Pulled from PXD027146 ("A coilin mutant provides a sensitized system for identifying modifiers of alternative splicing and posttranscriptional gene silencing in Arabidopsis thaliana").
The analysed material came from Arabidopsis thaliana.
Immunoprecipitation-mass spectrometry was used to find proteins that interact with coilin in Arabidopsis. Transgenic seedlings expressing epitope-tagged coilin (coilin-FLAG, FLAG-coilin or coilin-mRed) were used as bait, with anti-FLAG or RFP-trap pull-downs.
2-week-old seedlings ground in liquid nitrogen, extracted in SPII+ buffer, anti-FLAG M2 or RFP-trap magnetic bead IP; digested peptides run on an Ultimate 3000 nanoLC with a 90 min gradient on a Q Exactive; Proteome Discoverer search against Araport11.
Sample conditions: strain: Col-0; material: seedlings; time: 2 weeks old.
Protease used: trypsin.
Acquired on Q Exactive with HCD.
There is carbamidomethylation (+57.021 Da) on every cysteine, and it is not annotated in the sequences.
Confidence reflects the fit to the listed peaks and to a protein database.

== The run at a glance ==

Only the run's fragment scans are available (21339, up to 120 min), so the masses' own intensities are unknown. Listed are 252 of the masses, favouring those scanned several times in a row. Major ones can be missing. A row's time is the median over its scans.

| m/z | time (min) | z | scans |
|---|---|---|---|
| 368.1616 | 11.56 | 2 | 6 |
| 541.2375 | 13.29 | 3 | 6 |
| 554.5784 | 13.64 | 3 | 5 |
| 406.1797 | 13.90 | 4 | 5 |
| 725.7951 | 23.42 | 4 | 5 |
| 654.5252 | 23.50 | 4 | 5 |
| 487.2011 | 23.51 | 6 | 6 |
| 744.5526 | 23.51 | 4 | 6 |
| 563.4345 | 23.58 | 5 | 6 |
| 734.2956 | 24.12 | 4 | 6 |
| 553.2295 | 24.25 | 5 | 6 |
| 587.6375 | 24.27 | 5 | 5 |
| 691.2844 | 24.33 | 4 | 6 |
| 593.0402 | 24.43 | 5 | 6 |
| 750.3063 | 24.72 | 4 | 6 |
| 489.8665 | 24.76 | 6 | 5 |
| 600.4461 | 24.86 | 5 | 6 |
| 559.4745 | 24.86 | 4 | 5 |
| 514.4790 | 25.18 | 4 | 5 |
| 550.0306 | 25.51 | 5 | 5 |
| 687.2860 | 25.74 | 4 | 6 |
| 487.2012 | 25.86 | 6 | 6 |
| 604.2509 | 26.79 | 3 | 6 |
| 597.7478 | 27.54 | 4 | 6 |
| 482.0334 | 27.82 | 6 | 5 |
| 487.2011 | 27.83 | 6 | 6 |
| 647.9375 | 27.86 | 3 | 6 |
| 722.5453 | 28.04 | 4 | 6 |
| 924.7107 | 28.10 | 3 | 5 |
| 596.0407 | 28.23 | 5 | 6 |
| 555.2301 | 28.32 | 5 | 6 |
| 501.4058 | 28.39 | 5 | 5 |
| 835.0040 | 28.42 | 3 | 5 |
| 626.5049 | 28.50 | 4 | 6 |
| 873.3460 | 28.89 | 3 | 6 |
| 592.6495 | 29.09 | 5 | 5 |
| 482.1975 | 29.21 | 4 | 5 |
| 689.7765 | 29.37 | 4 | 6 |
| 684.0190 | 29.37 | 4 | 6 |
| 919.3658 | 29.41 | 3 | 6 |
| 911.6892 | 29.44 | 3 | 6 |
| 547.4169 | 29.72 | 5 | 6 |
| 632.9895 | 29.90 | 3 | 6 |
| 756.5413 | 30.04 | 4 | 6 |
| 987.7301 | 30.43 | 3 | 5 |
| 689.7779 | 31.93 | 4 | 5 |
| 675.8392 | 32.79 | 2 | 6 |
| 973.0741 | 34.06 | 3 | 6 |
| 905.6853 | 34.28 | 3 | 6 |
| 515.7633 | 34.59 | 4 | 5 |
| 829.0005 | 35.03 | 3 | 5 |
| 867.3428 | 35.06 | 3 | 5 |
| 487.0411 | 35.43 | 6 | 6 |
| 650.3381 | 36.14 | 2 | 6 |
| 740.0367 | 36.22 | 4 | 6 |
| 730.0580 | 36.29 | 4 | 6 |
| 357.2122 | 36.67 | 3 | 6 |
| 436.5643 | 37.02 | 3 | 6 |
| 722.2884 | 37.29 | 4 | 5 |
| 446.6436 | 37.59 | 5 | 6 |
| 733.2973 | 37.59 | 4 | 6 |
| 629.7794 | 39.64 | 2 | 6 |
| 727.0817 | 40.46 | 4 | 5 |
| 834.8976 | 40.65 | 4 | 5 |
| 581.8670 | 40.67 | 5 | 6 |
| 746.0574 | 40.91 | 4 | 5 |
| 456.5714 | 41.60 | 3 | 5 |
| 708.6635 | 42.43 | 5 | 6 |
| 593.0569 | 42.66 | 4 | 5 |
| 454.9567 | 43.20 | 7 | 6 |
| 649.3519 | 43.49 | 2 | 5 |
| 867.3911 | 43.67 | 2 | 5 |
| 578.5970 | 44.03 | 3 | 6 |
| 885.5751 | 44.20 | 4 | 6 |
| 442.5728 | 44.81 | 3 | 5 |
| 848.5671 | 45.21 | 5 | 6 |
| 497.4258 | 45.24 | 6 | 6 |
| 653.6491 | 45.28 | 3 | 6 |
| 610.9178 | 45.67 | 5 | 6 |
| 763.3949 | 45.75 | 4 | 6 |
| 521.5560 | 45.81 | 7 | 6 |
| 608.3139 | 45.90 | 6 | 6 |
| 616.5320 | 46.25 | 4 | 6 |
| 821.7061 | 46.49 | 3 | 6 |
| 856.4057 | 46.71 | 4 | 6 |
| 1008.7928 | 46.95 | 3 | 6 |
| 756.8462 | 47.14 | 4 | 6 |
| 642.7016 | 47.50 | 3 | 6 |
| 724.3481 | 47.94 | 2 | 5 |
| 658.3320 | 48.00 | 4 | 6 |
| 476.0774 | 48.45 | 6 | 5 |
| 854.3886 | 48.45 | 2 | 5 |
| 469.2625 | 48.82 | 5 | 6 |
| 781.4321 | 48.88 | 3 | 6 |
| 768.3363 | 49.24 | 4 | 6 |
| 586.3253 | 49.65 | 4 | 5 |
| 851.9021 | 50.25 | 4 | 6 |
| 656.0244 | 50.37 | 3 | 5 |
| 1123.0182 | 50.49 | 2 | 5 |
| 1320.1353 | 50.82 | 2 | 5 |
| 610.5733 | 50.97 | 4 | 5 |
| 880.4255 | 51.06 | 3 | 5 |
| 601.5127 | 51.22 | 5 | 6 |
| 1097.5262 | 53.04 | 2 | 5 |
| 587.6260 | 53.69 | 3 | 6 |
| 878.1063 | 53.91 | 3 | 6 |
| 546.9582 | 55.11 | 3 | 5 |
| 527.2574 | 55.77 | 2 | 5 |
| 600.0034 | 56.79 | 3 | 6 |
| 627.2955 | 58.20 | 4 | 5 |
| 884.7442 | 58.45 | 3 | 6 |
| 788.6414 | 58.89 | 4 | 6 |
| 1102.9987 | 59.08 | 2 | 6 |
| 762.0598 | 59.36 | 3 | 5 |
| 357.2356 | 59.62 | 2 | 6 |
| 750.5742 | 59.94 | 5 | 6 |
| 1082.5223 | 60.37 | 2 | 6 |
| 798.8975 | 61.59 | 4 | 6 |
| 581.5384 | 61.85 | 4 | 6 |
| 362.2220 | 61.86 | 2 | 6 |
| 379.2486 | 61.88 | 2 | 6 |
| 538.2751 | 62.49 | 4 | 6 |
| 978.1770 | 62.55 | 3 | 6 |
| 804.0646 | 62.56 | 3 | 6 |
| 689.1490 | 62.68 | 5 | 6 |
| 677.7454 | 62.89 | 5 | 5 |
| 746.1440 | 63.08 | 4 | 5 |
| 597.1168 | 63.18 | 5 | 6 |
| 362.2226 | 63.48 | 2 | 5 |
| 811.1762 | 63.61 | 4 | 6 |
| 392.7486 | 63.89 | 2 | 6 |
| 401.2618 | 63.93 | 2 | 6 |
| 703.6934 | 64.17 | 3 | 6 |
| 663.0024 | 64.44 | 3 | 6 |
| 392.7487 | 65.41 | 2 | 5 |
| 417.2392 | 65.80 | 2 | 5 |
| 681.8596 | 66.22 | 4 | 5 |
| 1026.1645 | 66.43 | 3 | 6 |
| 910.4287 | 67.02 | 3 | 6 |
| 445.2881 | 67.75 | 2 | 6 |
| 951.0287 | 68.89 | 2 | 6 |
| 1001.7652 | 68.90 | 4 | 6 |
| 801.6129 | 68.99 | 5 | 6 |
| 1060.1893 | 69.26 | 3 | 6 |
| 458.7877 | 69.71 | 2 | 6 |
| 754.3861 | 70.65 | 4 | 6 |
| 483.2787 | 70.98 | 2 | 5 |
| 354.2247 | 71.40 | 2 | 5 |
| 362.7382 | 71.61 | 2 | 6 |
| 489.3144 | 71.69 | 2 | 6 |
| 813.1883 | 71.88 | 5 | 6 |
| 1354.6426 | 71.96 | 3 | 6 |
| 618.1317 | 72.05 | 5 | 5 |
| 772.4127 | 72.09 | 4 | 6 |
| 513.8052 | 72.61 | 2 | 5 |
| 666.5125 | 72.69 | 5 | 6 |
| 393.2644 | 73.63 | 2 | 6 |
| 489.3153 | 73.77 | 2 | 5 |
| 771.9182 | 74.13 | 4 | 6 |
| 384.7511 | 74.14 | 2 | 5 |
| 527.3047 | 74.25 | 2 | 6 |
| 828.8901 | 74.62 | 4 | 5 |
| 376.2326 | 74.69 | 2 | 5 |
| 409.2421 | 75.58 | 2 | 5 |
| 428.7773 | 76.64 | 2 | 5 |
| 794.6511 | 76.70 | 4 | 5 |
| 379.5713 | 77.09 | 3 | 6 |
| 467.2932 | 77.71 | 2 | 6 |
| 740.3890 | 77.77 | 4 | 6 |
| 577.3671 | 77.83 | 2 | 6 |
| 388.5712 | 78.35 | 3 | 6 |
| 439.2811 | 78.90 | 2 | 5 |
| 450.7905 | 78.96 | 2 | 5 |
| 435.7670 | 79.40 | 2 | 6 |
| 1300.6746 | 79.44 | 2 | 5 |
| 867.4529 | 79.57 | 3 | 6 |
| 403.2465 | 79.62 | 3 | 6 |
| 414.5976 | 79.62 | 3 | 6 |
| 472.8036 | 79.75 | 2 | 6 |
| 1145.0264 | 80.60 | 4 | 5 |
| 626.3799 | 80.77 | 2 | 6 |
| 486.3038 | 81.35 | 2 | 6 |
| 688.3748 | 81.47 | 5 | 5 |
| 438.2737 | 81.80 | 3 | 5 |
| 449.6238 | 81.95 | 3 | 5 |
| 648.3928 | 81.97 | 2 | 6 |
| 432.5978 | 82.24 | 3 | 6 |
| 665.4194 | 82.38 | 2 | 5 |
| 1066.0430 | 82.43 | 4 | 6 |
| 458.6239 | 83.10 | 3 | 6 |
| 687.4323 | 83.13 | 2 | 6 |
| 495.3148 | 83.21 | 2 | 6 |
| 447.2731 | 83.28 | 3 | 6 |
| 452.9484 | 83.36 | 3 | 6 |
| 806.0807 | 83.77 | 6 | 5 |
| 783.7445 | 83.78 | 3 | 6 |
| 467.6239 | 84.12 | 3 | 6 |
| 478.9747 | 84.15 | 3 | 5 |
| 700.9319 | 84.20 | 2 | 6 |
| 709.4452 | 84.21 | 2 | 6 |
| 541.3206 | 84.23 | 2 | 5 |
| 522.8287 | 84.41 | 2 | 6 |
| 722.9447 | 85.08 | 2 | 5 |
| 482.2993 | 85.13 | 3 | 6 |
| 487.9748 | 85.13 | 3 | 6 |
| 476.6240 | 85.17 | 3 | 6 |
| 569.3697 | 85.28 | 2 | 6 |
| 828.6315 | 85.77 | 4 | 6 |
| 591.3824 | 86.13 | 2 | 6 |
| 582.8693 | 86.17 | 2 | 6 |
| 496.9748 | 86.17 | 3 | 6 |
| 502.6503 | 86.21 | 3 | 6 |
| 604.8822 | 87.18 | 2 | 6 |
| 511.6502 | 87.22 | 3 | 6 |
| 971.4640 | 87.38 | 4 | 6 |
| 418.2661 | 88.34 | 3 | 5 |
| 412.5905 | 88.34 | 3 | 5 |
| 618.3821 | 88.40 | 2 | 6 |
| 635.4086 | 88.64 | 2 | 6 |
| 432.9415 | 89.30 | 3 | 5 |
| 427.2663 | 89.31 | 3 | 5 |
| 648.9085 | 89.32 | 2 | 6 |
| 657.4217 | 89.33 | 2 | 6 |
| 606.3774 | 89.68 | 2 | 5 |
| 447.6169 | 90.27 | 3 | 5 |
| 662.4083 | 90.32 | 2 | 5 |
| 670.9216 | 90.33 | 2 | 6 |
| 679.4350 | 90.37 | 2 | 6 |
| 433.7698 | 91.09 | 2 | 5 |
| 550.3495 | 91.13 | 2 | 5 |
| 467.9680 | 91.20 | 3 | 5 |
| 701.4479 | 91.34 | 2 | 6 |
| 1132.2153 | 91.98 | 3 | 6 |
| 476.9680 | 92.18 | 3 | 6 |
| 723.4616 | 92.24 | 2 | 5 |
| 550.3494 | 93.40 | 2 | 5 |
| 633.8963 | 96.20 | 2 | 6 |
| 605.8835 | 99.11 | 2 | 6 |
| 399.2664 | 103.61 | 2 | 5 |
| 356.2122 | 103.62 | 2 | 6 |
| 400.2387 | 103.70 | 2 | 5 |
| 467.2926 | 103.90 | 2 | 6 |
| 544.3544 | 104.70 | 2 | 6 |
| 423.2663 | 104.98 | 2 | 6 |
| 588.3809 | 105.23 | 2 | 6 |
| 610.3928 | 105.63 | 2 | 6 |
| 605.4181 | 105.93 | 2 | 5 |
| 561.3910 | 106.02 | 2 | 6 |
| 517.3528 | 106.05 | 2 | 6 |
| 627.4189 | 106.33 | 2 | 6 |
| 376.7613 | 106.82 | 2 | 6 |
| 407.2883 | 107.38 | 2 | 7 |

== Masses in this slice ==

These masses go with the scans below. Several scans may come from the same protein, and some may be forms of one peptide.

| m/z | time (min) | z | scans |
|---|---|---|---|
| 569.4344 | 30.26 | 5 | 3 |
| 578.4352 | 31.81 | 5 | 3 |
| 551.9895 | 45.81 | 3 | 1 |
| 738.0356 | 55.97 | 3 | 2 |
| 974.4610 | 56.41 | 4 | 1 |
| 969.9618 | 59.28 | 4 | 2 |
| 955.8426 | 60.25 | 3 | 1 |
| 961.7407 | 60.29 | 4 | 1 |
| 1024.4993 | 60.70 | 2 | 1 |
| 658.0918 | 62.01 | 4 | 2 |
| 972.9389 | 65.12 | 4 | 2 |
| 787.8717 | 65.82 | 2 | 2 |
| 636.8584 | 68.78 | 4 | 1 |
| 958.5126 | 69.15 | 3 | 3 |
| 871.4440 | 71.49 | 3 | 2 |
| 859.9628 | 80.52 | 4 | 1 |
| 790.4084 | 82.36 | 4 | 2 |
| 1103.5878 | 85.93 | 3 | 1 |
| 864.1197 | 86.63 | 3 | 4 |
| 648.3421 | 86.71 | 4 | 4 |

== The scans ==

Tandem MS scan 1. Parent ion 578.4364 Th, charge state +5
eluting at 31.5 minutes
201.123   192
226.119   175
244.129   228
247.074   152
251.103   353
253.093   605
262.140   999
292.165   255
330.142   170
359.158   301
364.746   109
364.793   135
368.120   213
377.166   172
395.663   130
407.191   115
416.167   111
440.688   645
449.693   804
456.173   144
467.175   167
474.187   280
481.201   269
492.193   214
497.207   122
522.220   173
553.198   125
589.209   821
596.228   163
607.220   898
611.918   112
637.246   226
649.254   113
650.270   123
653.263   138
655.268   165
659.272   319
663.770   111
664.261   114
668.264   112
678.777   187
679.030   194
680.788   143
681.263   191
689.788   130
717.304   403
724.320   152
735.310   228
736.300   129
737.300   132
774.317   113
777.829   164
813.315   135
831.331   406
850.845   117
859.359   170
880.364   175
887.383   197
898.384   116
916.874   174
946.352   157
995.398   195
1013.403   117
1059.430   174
Peak labels: none made
Top hit: no peptide assigned

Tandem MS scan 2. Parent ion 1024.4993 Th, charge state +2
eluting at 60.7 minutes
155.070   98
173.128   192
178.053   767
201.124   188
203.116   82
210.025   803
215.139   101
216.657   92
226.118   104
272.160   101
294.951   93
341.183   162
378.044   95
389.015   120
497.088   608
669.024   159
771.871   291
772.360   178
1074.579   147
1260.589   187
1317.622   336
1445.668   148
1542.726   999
Peak labels: 173.128: a2 | 201.124: b2 | 226.118: int. PQ | 272.160: b3 | 341.183: b4-H2O | 771.871: y14^2+ | 1260.589: y11 | 1317.622: y12 | 1445.668: y13 | 1542.726: y14
Top hit: SLASFPQGCYYSTALGGLR
How sure: 90%
Source protein: hypothetical protein (At5g19140, A0A178UAU4)

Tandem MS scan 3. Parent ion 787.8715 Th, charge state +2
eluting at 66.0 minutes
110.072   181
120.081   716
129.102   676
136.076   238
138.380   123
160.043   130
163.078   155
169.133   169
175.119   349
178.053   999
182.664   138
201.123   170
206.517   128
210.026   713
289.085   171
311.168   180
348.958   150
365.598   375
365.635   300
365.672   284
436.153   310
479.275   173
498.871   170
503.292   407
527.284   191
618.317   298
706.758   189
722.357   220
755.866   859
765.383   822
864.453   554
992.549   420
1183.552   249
Peak labels: 120.081: imm F | 175.119: y1 | 289.085: b2 | 436.153: b3 | 503.292: y4 | 618.317: y5 | 755.866: prec-CH4SO^2+ | 765.383: y6 | 864.453: y7 | 992.549: y8
Top hit: [+42.0106]-MDFM[+15.9949]KVFDQTVR
How sure: 99%
Source protein: Clathrin interactor EPSIN 1 (EPSIN1, Q8VY07)

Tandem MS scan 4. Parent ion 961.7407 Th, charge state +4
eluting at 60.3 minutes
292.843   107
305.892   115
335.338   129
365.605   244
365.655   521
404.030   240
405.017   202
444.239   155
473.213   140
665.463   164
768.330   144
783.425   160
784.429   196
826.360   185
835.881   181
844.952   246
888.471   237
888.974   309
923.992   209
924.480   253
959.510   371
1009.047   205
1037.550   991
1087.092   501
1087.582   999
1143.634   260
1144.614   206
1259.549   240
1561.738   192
Peak labels: 835.881: b15^2+ | 844.952: y15^2+ | 888.471: y16^2+ | 888.974: y16^2+ isotope | 923.992: y17^2+ | 959.510: y18^2+ | 1009.047: y19^2+ | 1037.550: y20^2+ | 1087.092: y21^2+ | 1143.634: y22^2+
Top hit: AALECCHKGWGTSVIVGVAASGQEISTRPFQLVTGR via the M+1 peak
How sure: 60%
Source protein: Alcohol dehydrogenase class-3 (ADH2, Q96533), if the peptide is right

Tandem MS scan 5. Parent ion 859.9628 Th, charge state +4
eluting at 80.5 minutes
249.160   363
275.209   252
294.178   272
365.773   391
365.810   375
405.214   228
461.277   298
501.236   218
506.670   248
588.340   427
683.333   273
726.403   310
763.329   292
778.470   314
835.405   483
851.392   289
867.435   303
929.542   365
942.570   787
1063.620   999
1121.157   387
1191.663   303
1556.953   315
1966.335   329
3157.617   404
Peak labels: 249.160: a2 | 275.209: y2 | 405.214: b3 | 461.277: y4 | 778.470: y15^2+ | 867.435: b7 | 942.570: y19^2+ | 1063.620: y22^2+
Top hit: LYQVEYAMEAIGNAGSAIGILSKDGVVLIGEKK
How sure: 60%
Source protein: Proteasome subunit alpha type-4-A (PAC1, O81148), if the peptide is right

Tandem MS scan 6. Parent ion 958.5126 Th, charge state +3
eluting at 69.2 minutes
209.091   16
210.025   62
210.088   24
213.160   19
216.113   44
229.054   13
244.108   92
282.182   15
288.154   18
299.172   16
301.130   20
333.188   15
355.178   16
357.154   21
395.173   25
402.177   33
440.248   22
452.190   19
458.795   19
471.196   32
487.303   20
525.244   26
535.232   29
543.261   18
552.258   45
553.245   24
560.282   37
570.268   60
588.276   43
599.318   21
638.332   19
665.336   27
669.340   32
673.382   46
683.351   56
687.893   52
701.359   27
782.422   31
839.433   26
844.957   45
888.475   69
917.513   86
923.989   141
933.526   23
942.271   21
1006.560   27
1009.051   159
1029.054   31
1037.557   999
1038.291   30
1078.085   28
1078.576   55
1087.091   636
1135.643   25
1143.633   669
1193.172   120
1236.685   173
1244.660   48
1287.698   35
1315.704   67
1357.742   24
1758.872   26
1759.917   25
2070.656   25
Peak labels: 213.160: int. VI | 216.113: a2 | 244.108: b2 | 288.154: int. TSV | 299.172: int. GVAA | 301.130: b3 | 333.188: y3 | 402.177: b4 | 471.196: b5-H2O | 560.282: a6 | 570.268: b6-H2O | 588.276: b6 | 683.351: b7-H2O | 687.893: y12^2+ | 701.359: b7 | 782.422: b8-H2O | 839.433: b9-H2O | 844.957: y15^2+ | 888.475: y16^2+ | 917.513: y8 | 923.989: y17^2+ | 1009.051: y19^2+ | 1029.054: y20-NH3^2+ | 1037.557: y20^2+ | 1078.085: y21-H2O^2+ | 1078.576: y21-NH3^2+ | 1087.091: y21^2+ | 1143.633: y22^2+ | 1193.172: y23^2+ | 1236.685: y24^2+ | 1315.704: y26^2+
Top hit: GWGTSVIVGVAASGQEISTRPFQLVTGR
How sure: 99%
Source protein: Alcohol dehydrogenase class-3 (ADH2, Q96533)

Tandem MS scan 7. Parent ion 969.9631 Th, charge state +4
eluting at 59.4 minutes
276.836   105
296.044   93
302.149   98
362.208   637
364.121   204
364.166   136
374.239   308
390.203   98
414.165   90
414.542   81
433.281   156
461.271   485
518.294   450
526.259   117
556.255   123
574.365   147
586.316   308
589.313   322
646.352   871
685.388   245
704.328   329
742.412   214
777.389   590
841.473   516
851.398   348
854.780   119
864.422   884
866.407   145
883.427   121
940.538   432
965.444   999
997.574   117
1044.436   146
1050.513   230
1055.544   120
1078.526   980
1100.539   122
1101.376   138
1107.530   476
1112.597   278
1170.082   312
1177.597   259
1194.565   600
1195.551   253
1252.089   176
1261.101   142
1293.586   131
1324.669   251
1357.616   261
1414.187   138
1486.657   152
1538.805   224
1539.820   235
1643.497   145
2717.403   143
Peak labels: 374.239: y4 | 414.165: int. SYY | 461.271: y5 | 518.294: y6 | 586.316: b6 | 646.352: y8 | 685.388: b7 | 742.412: b8 | 777.389: y9 | 841.473: b9 | 864.422: y10 | 866.407: y18-H2O^2+ | 940.538: b10 | 965.444: prec-H2O^4+ | 997.574: b11 | 1050.513: y11 | 1055.544: b22-H2O^2+ | 1107.530: y12 | 1112.597: b12 | 1170.082: b25-H2O^2+ | 1194.565: y13 | 1252.089: b26-NH3^2+ | 1357.616: y14 | 1414.187: b29^2+
Top hit: KASLADVGVVGDLSNEDGNKASAASYYSGWSMGAGSGLGK
How sure: 90%
Source protein: Clathrin interactor EPSIN 1 (EPSIN1, Q8VY07)

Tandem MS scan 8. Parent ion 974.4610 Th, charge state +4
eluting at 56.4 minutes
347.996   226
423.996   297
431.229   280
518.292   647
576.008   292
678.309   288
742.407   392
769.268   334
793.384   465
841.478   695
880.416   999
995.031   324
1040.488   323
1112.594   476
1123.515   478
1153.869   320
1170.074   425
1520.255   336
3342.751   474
Peak labels: 518.292: y6 | 678.309: y14-H2O^2+ | 742.407: b8 | 793.384: y9 | 841.478: b9 | 880.416: y10 | 1112.594: b12 | 1123.515: y12 | 1170.074: b25-H2O^2+
Top hit: KASLADVGVVGDLSNEDGNKASAASYYSGWSM[+15.9949]GAGSGLGK via the M+2 peak
How sure: 20%
Not ruled out: KASLADVGVVGDLSN[+0.9840]EDGNKASAASYYSGWSM[+15.9949]GAGSGLGK via the M+1 peak, 20%; KASLADVGVVGDLSNEDGN[+0.9840]KASAASYYSGWSM[+15.9949]GAGSGLGK via the M+1 peak, 20%
A deamidated peptide is hard to tell from a heavier isotope of the unmodified one.
Source protein: Clathrin interactor EPSIN 1 (EPSIN1, Q8VY07), if the peptide is right

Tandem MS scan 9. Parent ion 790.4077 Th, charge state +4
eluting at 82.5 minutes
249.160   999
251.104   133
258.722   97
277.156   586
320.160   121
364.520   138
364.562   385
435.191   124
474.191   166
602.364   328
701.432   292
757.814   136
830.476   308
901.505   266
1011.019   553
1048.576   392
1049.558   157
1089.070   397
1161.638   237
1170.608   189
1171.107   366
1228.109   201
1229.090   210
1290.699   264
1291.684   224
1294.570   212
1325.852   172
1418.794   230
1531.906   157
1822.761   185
Peak labels: 249.160: a2 | 277.156: b2 | 320.160: int. YGV | 435.191: int. DYGV | 602.364: y5 | 701.432: y6 | 830.476: y7 | 901.505: y8 | 1011.019: y17^2+ | 1048.576: y9 | 1089.070: y19^2+ | 1170.608: y20^2+ | 1171.107: y20^2+ isotope | 1228.109: y21^2+ | 1290.699: y11 | 1418.794: y12 | 1531.906: y13
Top hit: LYISNLDYGVMNEDIKELFAEVGELKR
How sure: 99%
Source protein: THO complex subunit 4A (ALY1, Q8L773)

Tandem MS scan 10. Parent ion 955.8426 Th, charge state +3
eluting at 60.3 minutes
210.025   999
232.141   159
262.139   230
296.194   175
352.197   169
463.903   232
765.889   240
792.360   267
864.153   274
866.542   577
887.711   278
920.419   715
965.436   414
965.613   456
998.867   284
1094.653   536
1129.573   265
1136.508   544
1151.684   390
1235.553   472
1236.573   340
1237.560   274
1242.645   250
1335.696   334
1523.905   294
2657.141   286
Peak labels: 232.141: y2 | 296.194: int. PVV | 765.889: y15^2+ | 792.360: y7 | 866.542: b8 | 920.419: y9 | 965.613: b9 | 1094.653: b10 | 1136.508: y11 | 1151.684: b11 | 1235.553: y12
Top hit: IIRDAILAVEGPSPVVVSEGANTMDVGR
How sure: 90%
Source protein: 2-hydroxyacyl-CoA lyase (HACL, Q9LF46)

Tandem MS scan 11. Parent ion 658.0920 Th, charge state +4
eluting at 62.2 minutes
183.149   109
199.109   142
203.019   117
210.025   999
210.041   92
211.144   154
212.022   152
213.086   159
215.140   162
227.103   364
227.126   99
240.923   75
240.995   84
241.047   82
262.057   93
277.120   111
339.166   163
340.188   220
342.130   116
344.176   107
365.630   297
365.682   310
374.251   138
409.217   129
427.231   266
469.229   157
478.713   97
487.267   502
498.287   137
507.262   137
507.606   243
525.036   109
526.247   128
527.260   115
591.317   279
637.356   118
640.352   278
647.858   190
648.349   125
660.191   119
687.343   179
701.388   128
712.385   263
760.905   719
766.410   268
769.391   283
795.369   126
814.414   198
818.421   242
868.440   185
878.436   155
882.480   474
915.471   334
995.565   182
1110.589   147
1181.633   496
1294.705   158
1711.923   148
Peak labels: 183.149: int. PL-CO | 199.109: int. PE-CO | 211.144: int. PL | 213.086: int. DP | 227.103: int. PE | 339.166: b3-NH3 | 340.188: int. PLE | 342.130: int. DPE | 374.251: y3 | 409.217: b4-H2O | 427.231: b4 | 469.229: int. PLEE | 498.287: y8^2+ | 507.262: b5-NH3 | 507.606: y13^3+ | 526.247: int. PEIAD | 591.317: y10^2+ | 640.352: y5 | 647.858: y11^2+ | 712.385: y12^2+ | 760.905: y13^2+ | 766.410: b7 | 769.391: y6 | 818.421: y14^2+ | 878.436: b8-NH3 | 882.480: y7 | 995.565: y8 | 1110.589: y9 | 1181.633: y10 | 1294.705: y11
Top hit: QLNAPLEEVDPEIADIIEHEKAR
How sure: 99%
Source protein: Serine hydroxymethyltransferase 1, mitochondrial (SHM1, Q9SZJ5)

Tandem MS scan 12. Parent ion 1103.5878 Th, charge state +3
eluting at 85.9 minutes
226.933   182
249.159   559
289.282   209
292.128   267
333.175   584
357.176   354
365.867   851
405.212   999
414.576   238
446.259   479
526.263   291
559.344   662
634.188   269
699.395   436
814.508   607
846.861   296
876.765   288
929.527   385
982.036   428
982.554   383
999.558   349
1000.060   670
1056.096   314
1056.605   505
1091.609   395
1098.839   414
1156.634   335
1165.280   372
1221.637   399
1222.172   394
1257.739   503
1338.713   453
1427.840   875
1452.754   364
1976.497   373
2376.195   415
Peak labels: 249.159: a2 | 292.128: int. YQ | 333.175: y3 | 357.176: int. QVE | 405.212: b3 | 446.259: y4 | 559.344: y5 | 814.508: y8 | 929.527: y9 | 999.558: y21^2+ | 1000.060: y21^2+ isotope | 1056.096: y22^2+ | 1056.605: y22^2+ isotope | 1091.609: y23^2+ | 1257.739: y12 | 1338.713: y27^2+ | 1427.840: y14 | 1452.754: y29^2+
Top hit: LYQVEYAMEAIGNAGSAIGILSKDGVVLIGEK
How sure: 90%
Source protein: Proteasome subunit alpha type-4-A (PAC1, O81148)

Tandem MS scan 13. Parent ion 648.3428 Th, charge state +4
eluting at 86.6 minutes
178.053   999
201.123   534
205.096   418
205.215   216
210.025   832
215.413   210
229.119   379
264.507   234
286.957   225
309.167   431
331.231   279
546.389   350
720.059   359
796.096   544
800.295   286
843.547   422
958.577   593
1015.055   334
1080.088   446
Peak labels: 205.096: b2 | 331.231: y3 | 720.059: y19^3+ | 796.096: y21^3+ | 958.577: y9 | 1015.055: y18^2+
Top hit: GFVEEDFAKVAEYFDKAVTIALK
How sure: 60%
Source protein: Serine hydroxymethyltransferase 1, mitochondrial (SHM1, Q9SZJ5), if the peptide is right

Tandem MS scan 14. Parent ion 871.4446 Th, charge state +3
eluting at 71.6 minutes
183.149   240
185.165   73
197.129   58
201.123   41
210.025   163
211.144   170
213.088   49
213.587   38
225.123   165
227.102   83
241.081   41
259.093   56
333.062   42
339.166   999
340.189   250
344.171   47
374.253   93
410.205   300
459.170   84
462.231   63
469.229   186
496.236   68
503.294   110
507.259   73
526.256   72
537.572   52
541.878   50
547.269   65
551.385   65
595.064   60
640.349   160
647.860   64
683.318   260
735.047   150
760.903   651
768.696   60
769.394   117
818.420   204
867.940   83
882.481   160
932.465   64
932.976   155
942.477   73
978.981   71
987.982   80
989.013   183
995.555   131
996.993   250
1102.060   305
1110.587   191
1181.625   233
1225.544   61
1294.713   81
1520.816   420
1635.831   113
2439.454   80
Against scan 11, this peptide measures about 17.03 Da lighter. The peaks in common include that scan's y7, y8, y9, y10, y11, y11^2+, y13^2+ and y14^2+. Moved by the same mass: that scan's b4 to 410.205.
Peak labels: 183.149: int. PL-CO | 197.129: a2 | 211.144: int. PL | 213.088: int. DP | 225.123: b2 | 227.102: int. PE | 241.081: int. EE-H2O | 259.093: int. EE | 339.166: b3 | 340.189: int. PLE | 374.253: y3 | 410.205: b4 | 469.229: int. PLEE | 503.294: y4 | 507.259: b5 | 640.349: y5 | 647.860: y11^2+ | 760.903: y13^2+ | 769.394: y6 | 818.420: y14^2+ | 867.940: y15^2+ | 882.481: y7 | 932.465: y16^2+ | 987.982: y17-H2O^2+ | 995.555: y8 | 996.993: y17^2+ | 1102.060: y19^2+ | 1110.587: y9 | 1181.625: y10 | 1294.713: y11 | 1520.816: y13 | 1635.831: y14
Top hit: [-17.0265]-QLNAPLEEVDPEIADIIEHEKAR
How sure: 99%
Source protein: Serine hydroxymethyltransferase 1, mitochondrial (SHM1, Q9SZJ5)

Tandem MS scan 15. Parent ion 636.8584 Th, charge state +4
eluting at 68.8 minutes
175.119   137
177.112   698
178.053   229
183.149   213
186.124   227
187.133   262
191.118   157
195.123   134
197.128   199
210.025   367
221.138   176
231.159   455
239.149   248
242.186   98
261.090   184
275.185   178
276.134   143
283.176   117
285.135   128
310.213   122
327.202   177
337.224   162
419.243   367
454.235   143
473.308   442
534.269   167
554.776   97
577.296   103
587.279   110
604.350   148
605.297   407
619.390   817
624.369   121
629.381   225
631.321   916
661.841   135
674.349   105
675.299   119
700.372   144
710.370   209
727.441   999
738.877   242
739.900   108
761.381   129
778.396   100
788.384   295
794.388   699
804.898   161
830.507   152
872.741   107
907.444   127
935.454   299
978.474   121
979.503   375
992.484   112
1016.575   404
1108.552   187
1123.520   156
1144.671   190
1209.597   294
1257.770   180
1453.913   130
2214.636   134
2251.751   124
Peak labels: 191.118: a2 | 276.134: b3 | 310.213: int. IPV | 327.202: int. PTK | 473.308: y4 | 577.296: a6 | 587.279: b6-H2O | 604.350: y5 | 605.297: b6 | 624.369: int. PVLKGE | 629.381: y11^2+ | 700.372: b7-H2O | 727.441: y13^2+ | 830.507: y7 | 978.474: b9 | 1016.575: y9 | 1144.671: y10 | 1257.770: y11
Top hit: FAGLSEIMEIPVLKGEIIMPTKK
How sure: 90%
Source protein: Large ribosomal subunit protein bL31c (RPL31, Q9FWS4)
Apparently also in the isolation window: IFFHGWFMGPLTEGKYPDIMR/4 at m/z 636.31, with 175.119: y1 | 419.243: y3 | 534.269: y4 | 631.321: y5 | 788.384: b6 | 794.388: y6 | 935.454: b7 | 979.503: y8 | 1123.520: b9 | 1209.597: y10

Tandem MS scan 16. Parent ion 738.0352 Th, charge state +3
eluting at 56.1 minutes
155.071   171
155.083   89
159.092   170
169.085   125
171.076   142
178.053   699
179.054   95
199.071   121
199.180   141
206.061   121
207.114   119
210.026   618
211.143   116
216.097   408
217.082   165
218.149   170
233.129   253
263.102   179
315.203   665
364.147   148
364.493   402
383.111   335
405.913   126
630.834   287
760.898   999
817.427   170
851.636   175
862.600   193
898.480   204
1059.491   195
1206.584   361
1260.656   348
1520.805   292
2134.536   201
Peak labels: 199.071: b2-NH3 | 216.097: b2 | 218.149: y2 | 315.203: y3
Top hit: TNTDFLPYNGDGFKVQVPAK via the M+1 peak
How sure: 35%
Source protein: Oxygen-evolving enhancer protein 2-1, chloroplastic (PSBP1, Q42029), if the peptide is right

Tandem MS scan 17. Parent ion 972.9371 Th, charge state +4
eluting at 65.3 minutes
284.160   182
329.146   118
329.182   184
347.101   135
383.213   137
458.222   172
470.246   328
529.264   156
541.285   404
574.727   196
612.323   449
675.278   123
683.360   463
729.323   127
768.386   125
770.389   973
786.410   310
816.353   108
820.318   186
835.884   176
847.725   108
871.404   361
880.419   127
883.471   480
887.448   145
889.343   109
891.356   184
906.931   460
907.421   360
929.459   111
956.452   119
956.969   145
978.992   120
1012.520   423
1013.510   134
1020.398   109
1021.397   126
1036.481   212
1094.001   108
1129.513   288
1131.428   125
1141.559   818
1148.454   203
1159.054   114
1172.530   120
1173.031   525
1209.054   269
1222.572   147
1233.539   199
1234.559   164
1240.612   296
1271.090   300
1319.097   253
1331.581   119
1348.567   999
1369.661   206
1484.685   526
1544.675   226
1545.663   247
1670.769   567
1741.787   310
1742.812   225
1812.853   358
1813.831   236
Peak labels: 284.160: int. PVS | 329.146: int. QEA | 329.182: b3 | 347.101: int. CAD | 383.213: y3 | 458.222: b4 | 470.246: y4 | 529.264: b5 | 541.285: y5 | 612.323: y6 | 683.360: y7 | 768.386: b7-H2O | 770.389: y8 | 786.410: b7 | 816.353: b15^2+ | 835.884: y15^2+ | 847.725: y24^3+ | 871.404: y16^2+ | 883.471: y9 | 887.448: b8 | 906.931: y17^2+ | 956.452: y18^2+ | 1012.520: y10 | 1036.481: y19^2+ | 1129.513: y21^2+ | 1141.559: y11 | 1173.031: y22^2+ | 1222.572: y23^2+ | 1233.539: b11 | 1240.612: y12 | 1271.090: y24^2+ | 1348.567: b12 | 1369.661: y13 | 1484.685: y14 | 1544.675: b14 | 1670.769: y15 | 1741.787: y16 | 1812.853: y17
Top hit: SIQEAKETCADDPVSGECVAAWDEVEELSAAASHAR
How sure: 99%
Source protein: Calvin cycle protein CP12-1, chloroplastic (CP12-1, O22914)

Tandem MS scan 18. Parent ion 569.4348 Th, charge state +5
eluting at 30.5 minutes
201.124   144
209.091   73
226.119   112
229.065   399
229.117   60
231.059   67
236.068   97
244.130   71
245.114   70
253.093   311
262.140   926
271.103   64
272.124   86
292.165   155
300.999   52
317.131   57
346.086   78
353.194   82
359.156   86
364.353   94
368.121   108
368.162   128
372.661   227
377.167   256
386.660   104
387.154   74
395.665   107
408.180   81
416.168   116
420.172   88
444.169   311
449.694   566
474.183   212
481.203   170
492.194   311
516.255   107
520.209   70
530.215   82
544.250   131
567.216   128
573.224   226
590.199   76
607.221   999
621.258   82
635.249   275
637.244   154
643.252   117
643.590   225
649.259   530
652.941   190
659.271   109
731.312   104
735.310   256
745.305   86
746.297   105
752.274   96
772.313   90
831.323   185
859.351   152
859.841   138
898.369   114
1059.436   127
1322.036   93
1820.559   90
Peak labels: none made
Top hit: none found

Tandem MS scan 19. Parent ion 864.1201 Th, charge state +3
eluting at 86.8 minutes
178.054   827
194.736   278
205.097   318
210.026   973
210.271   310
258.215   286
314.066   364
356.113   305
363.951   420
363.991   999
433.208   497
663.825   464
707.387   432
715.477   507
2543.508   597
Peak labels: 205.097: b2 | 433.208: b4 | 715.477: y7
Top hit: GFVEEDFAKVAEYFDKAVTIALK
How sure: 60%
Source protein: Serine hydroxymethyltransferase 1, mitochondrial (SHM1, Q9SZJ5), if the peptide is right

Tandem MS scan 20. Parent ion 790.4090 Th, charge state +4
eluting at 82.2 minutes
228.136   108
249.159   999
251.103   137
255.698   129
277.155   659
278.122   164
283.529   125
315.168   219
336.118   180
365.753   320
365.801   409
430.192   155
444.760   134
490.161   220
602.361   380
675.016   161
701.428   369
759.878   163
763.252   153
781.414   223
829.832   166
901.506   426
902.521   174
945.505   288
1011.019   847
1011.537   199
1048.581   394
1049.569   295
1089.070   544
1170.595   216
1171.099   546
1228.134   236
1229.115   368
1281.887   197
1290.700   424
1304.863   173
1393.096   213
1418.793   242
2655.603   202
The same precursor as scan 9 and at about the same time. Recurring here: that scan's y6, y8, y9, y11, y12, y17^2+, y19^2+ and y20^2+.
Peak labels: 228.136: int. NL | 249.159: a2 | 277.155: b2 | 315.168: int. ISN | 336.118: int. DYG | 430.192: int. SNLD | 490.161: int. MNED | 602.361: y5 | 701.428: y6 | 901.506: y8 | 945.505: y16^2+ | 1011.019: y17^2+ | 1048.581: y9 | 1089.070: y19^2+ | 1170.595: y20^2+ | 1171.099: y20^2+ isotope | 1290.700: y11 | 1418.793: y12
Top hit: LYISNLDYGVMNEDIKELFAEVGELKR
How sure: 90%
Source protein: THO complex subunit 4A (ALY1, Q8L773)

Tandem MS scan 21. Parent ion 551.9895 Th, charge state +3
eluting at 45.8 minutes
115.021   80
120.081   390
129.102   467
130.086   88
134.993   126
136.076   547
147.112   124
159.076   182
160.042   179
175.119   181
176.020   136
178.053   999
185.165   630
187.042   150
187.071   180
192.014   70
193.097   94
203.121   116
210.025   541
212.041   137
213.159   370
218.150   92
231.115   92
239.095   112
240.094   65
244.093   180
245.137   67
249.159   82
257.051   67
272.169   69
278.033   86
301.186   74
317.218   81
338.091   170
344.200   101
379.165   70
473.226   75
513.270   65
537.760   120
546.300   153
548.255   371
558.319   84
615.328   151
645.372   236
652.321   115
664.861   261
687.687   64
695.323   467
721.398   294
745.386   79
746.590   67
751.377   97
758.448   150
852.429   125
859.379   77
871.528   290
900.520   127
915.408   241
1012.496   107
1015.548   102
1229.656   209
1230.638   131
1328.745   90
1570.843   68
Peak labels: 129.102: y1-H2O | 130.086: y1-NH3 | 147.112: y1 | 185.165: a2 | 213.159: b2 | 218.150: y2 | 317.218: y3 | 615.328: y11^2+ | 664.861: y12^2+ | 721.398: y13^2+ | 900.520: y8 | 1015.548: y9 | 1229.656: y11
Top hit: IVIVDVDENRLAVAK
How sure: 99%
Source protein: Sorbitol dehydrogenase (SDH, Q9FJ95)

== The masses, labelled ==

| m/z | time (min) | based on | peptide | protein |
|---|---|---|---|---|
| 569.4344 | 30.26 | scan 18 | not assigned | - |
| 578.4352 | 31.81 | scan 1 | not assigned | - |
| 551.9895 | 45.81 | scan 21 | IVIVDVDENRLAVAK | SDH |
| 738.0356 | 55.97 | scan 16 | TNTDFLPYNGDGFKVQVPAK via the M+1 peak (only a guess) | PSBP1, if the peptide is right |
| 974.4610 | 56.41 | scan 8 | KASLADVGVVGDLSNEDGNKASAASYYSGWSM[+15.9949]GAGSGLGK via the M+2 peak (only a guess) | EPSIN1, if the peptide is right |
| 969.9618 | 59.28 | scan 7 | KASLADVGVVGDLSNEDGNKASAASYYSGWSMGAGSGLGK | EPSIN1 |
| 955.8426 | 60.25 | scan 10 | IIRDAILAVEGPSPVVVSEGANTMDVGR | HACL |
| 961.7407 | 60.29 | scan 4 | AALECCHKGWGTSVIVGVAASGQEISTRPFQLVTGR via the M+1 peak (uncertain) | ADH2, if the peptide is right |
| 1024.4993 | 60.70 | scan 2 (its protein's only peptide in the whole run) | SLASFPQGCYYSTALGGLR | hypothetical protein (A0A178UAU4) (rests on one peptide) |
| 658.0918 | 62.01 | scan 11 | QLNAPLEEVDPEIADIIEHEKAR | SHM1 |
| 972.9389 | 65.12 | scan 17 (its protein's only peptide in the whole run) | SIQEAKETCADDPVSGECVAAWDEVEELSAAASHAR | CP12-1 (rests on one peptide) |
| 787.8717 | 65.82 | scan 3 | [+42.0106]-MDFM[+15.9949]KVFDQTVR | EPSIN1 |
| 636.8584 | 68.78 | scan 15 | FAGLSEIMEIPVLKGEIIMPTKK | RPL31 |
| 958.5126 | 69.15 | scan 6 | GWGTSVIVGVAASGQEISTRPFQLVTGR | ADH2 |
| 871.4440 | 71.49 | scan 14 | [-17.0265]-QLNAPLEEVDPEIADIIEHEKAR | SHM1 |
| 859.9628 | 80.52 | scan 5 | LYQVEYAMEAIGNAGSAIGILSKDGVVLIGEKK (uncertain) | PAC1, if the peptide is right |
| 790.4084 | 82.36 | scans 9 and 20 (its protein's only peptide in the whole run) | LYISNLDYGVMNEDIKELFAEVGELKR | ALY1 (rests on one peptide) |
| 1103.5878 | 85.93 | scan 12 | LYQVEYAMEAIGNAGSAIGILSKDGVVLIGEK | PAC1 |
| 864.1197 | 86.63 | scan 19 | GFVEEDFAKVAEYFDKAVTIALK (uncertain) | SHM1, if the peptide is right |
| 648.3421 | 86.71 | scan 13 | GFVEEDFAKVAEYFDKAVTIALK (uncertain) | SHM1, if the peptide is right |

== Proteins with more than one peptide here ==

- Scans 3 and 7: 2 peptides of Clathrin interactor EPSIN 1 (EPSIN1, Q8VY07). These scans cover residues 1-12 and 480-519 of its 560 residues. Scan 8 may belong here too.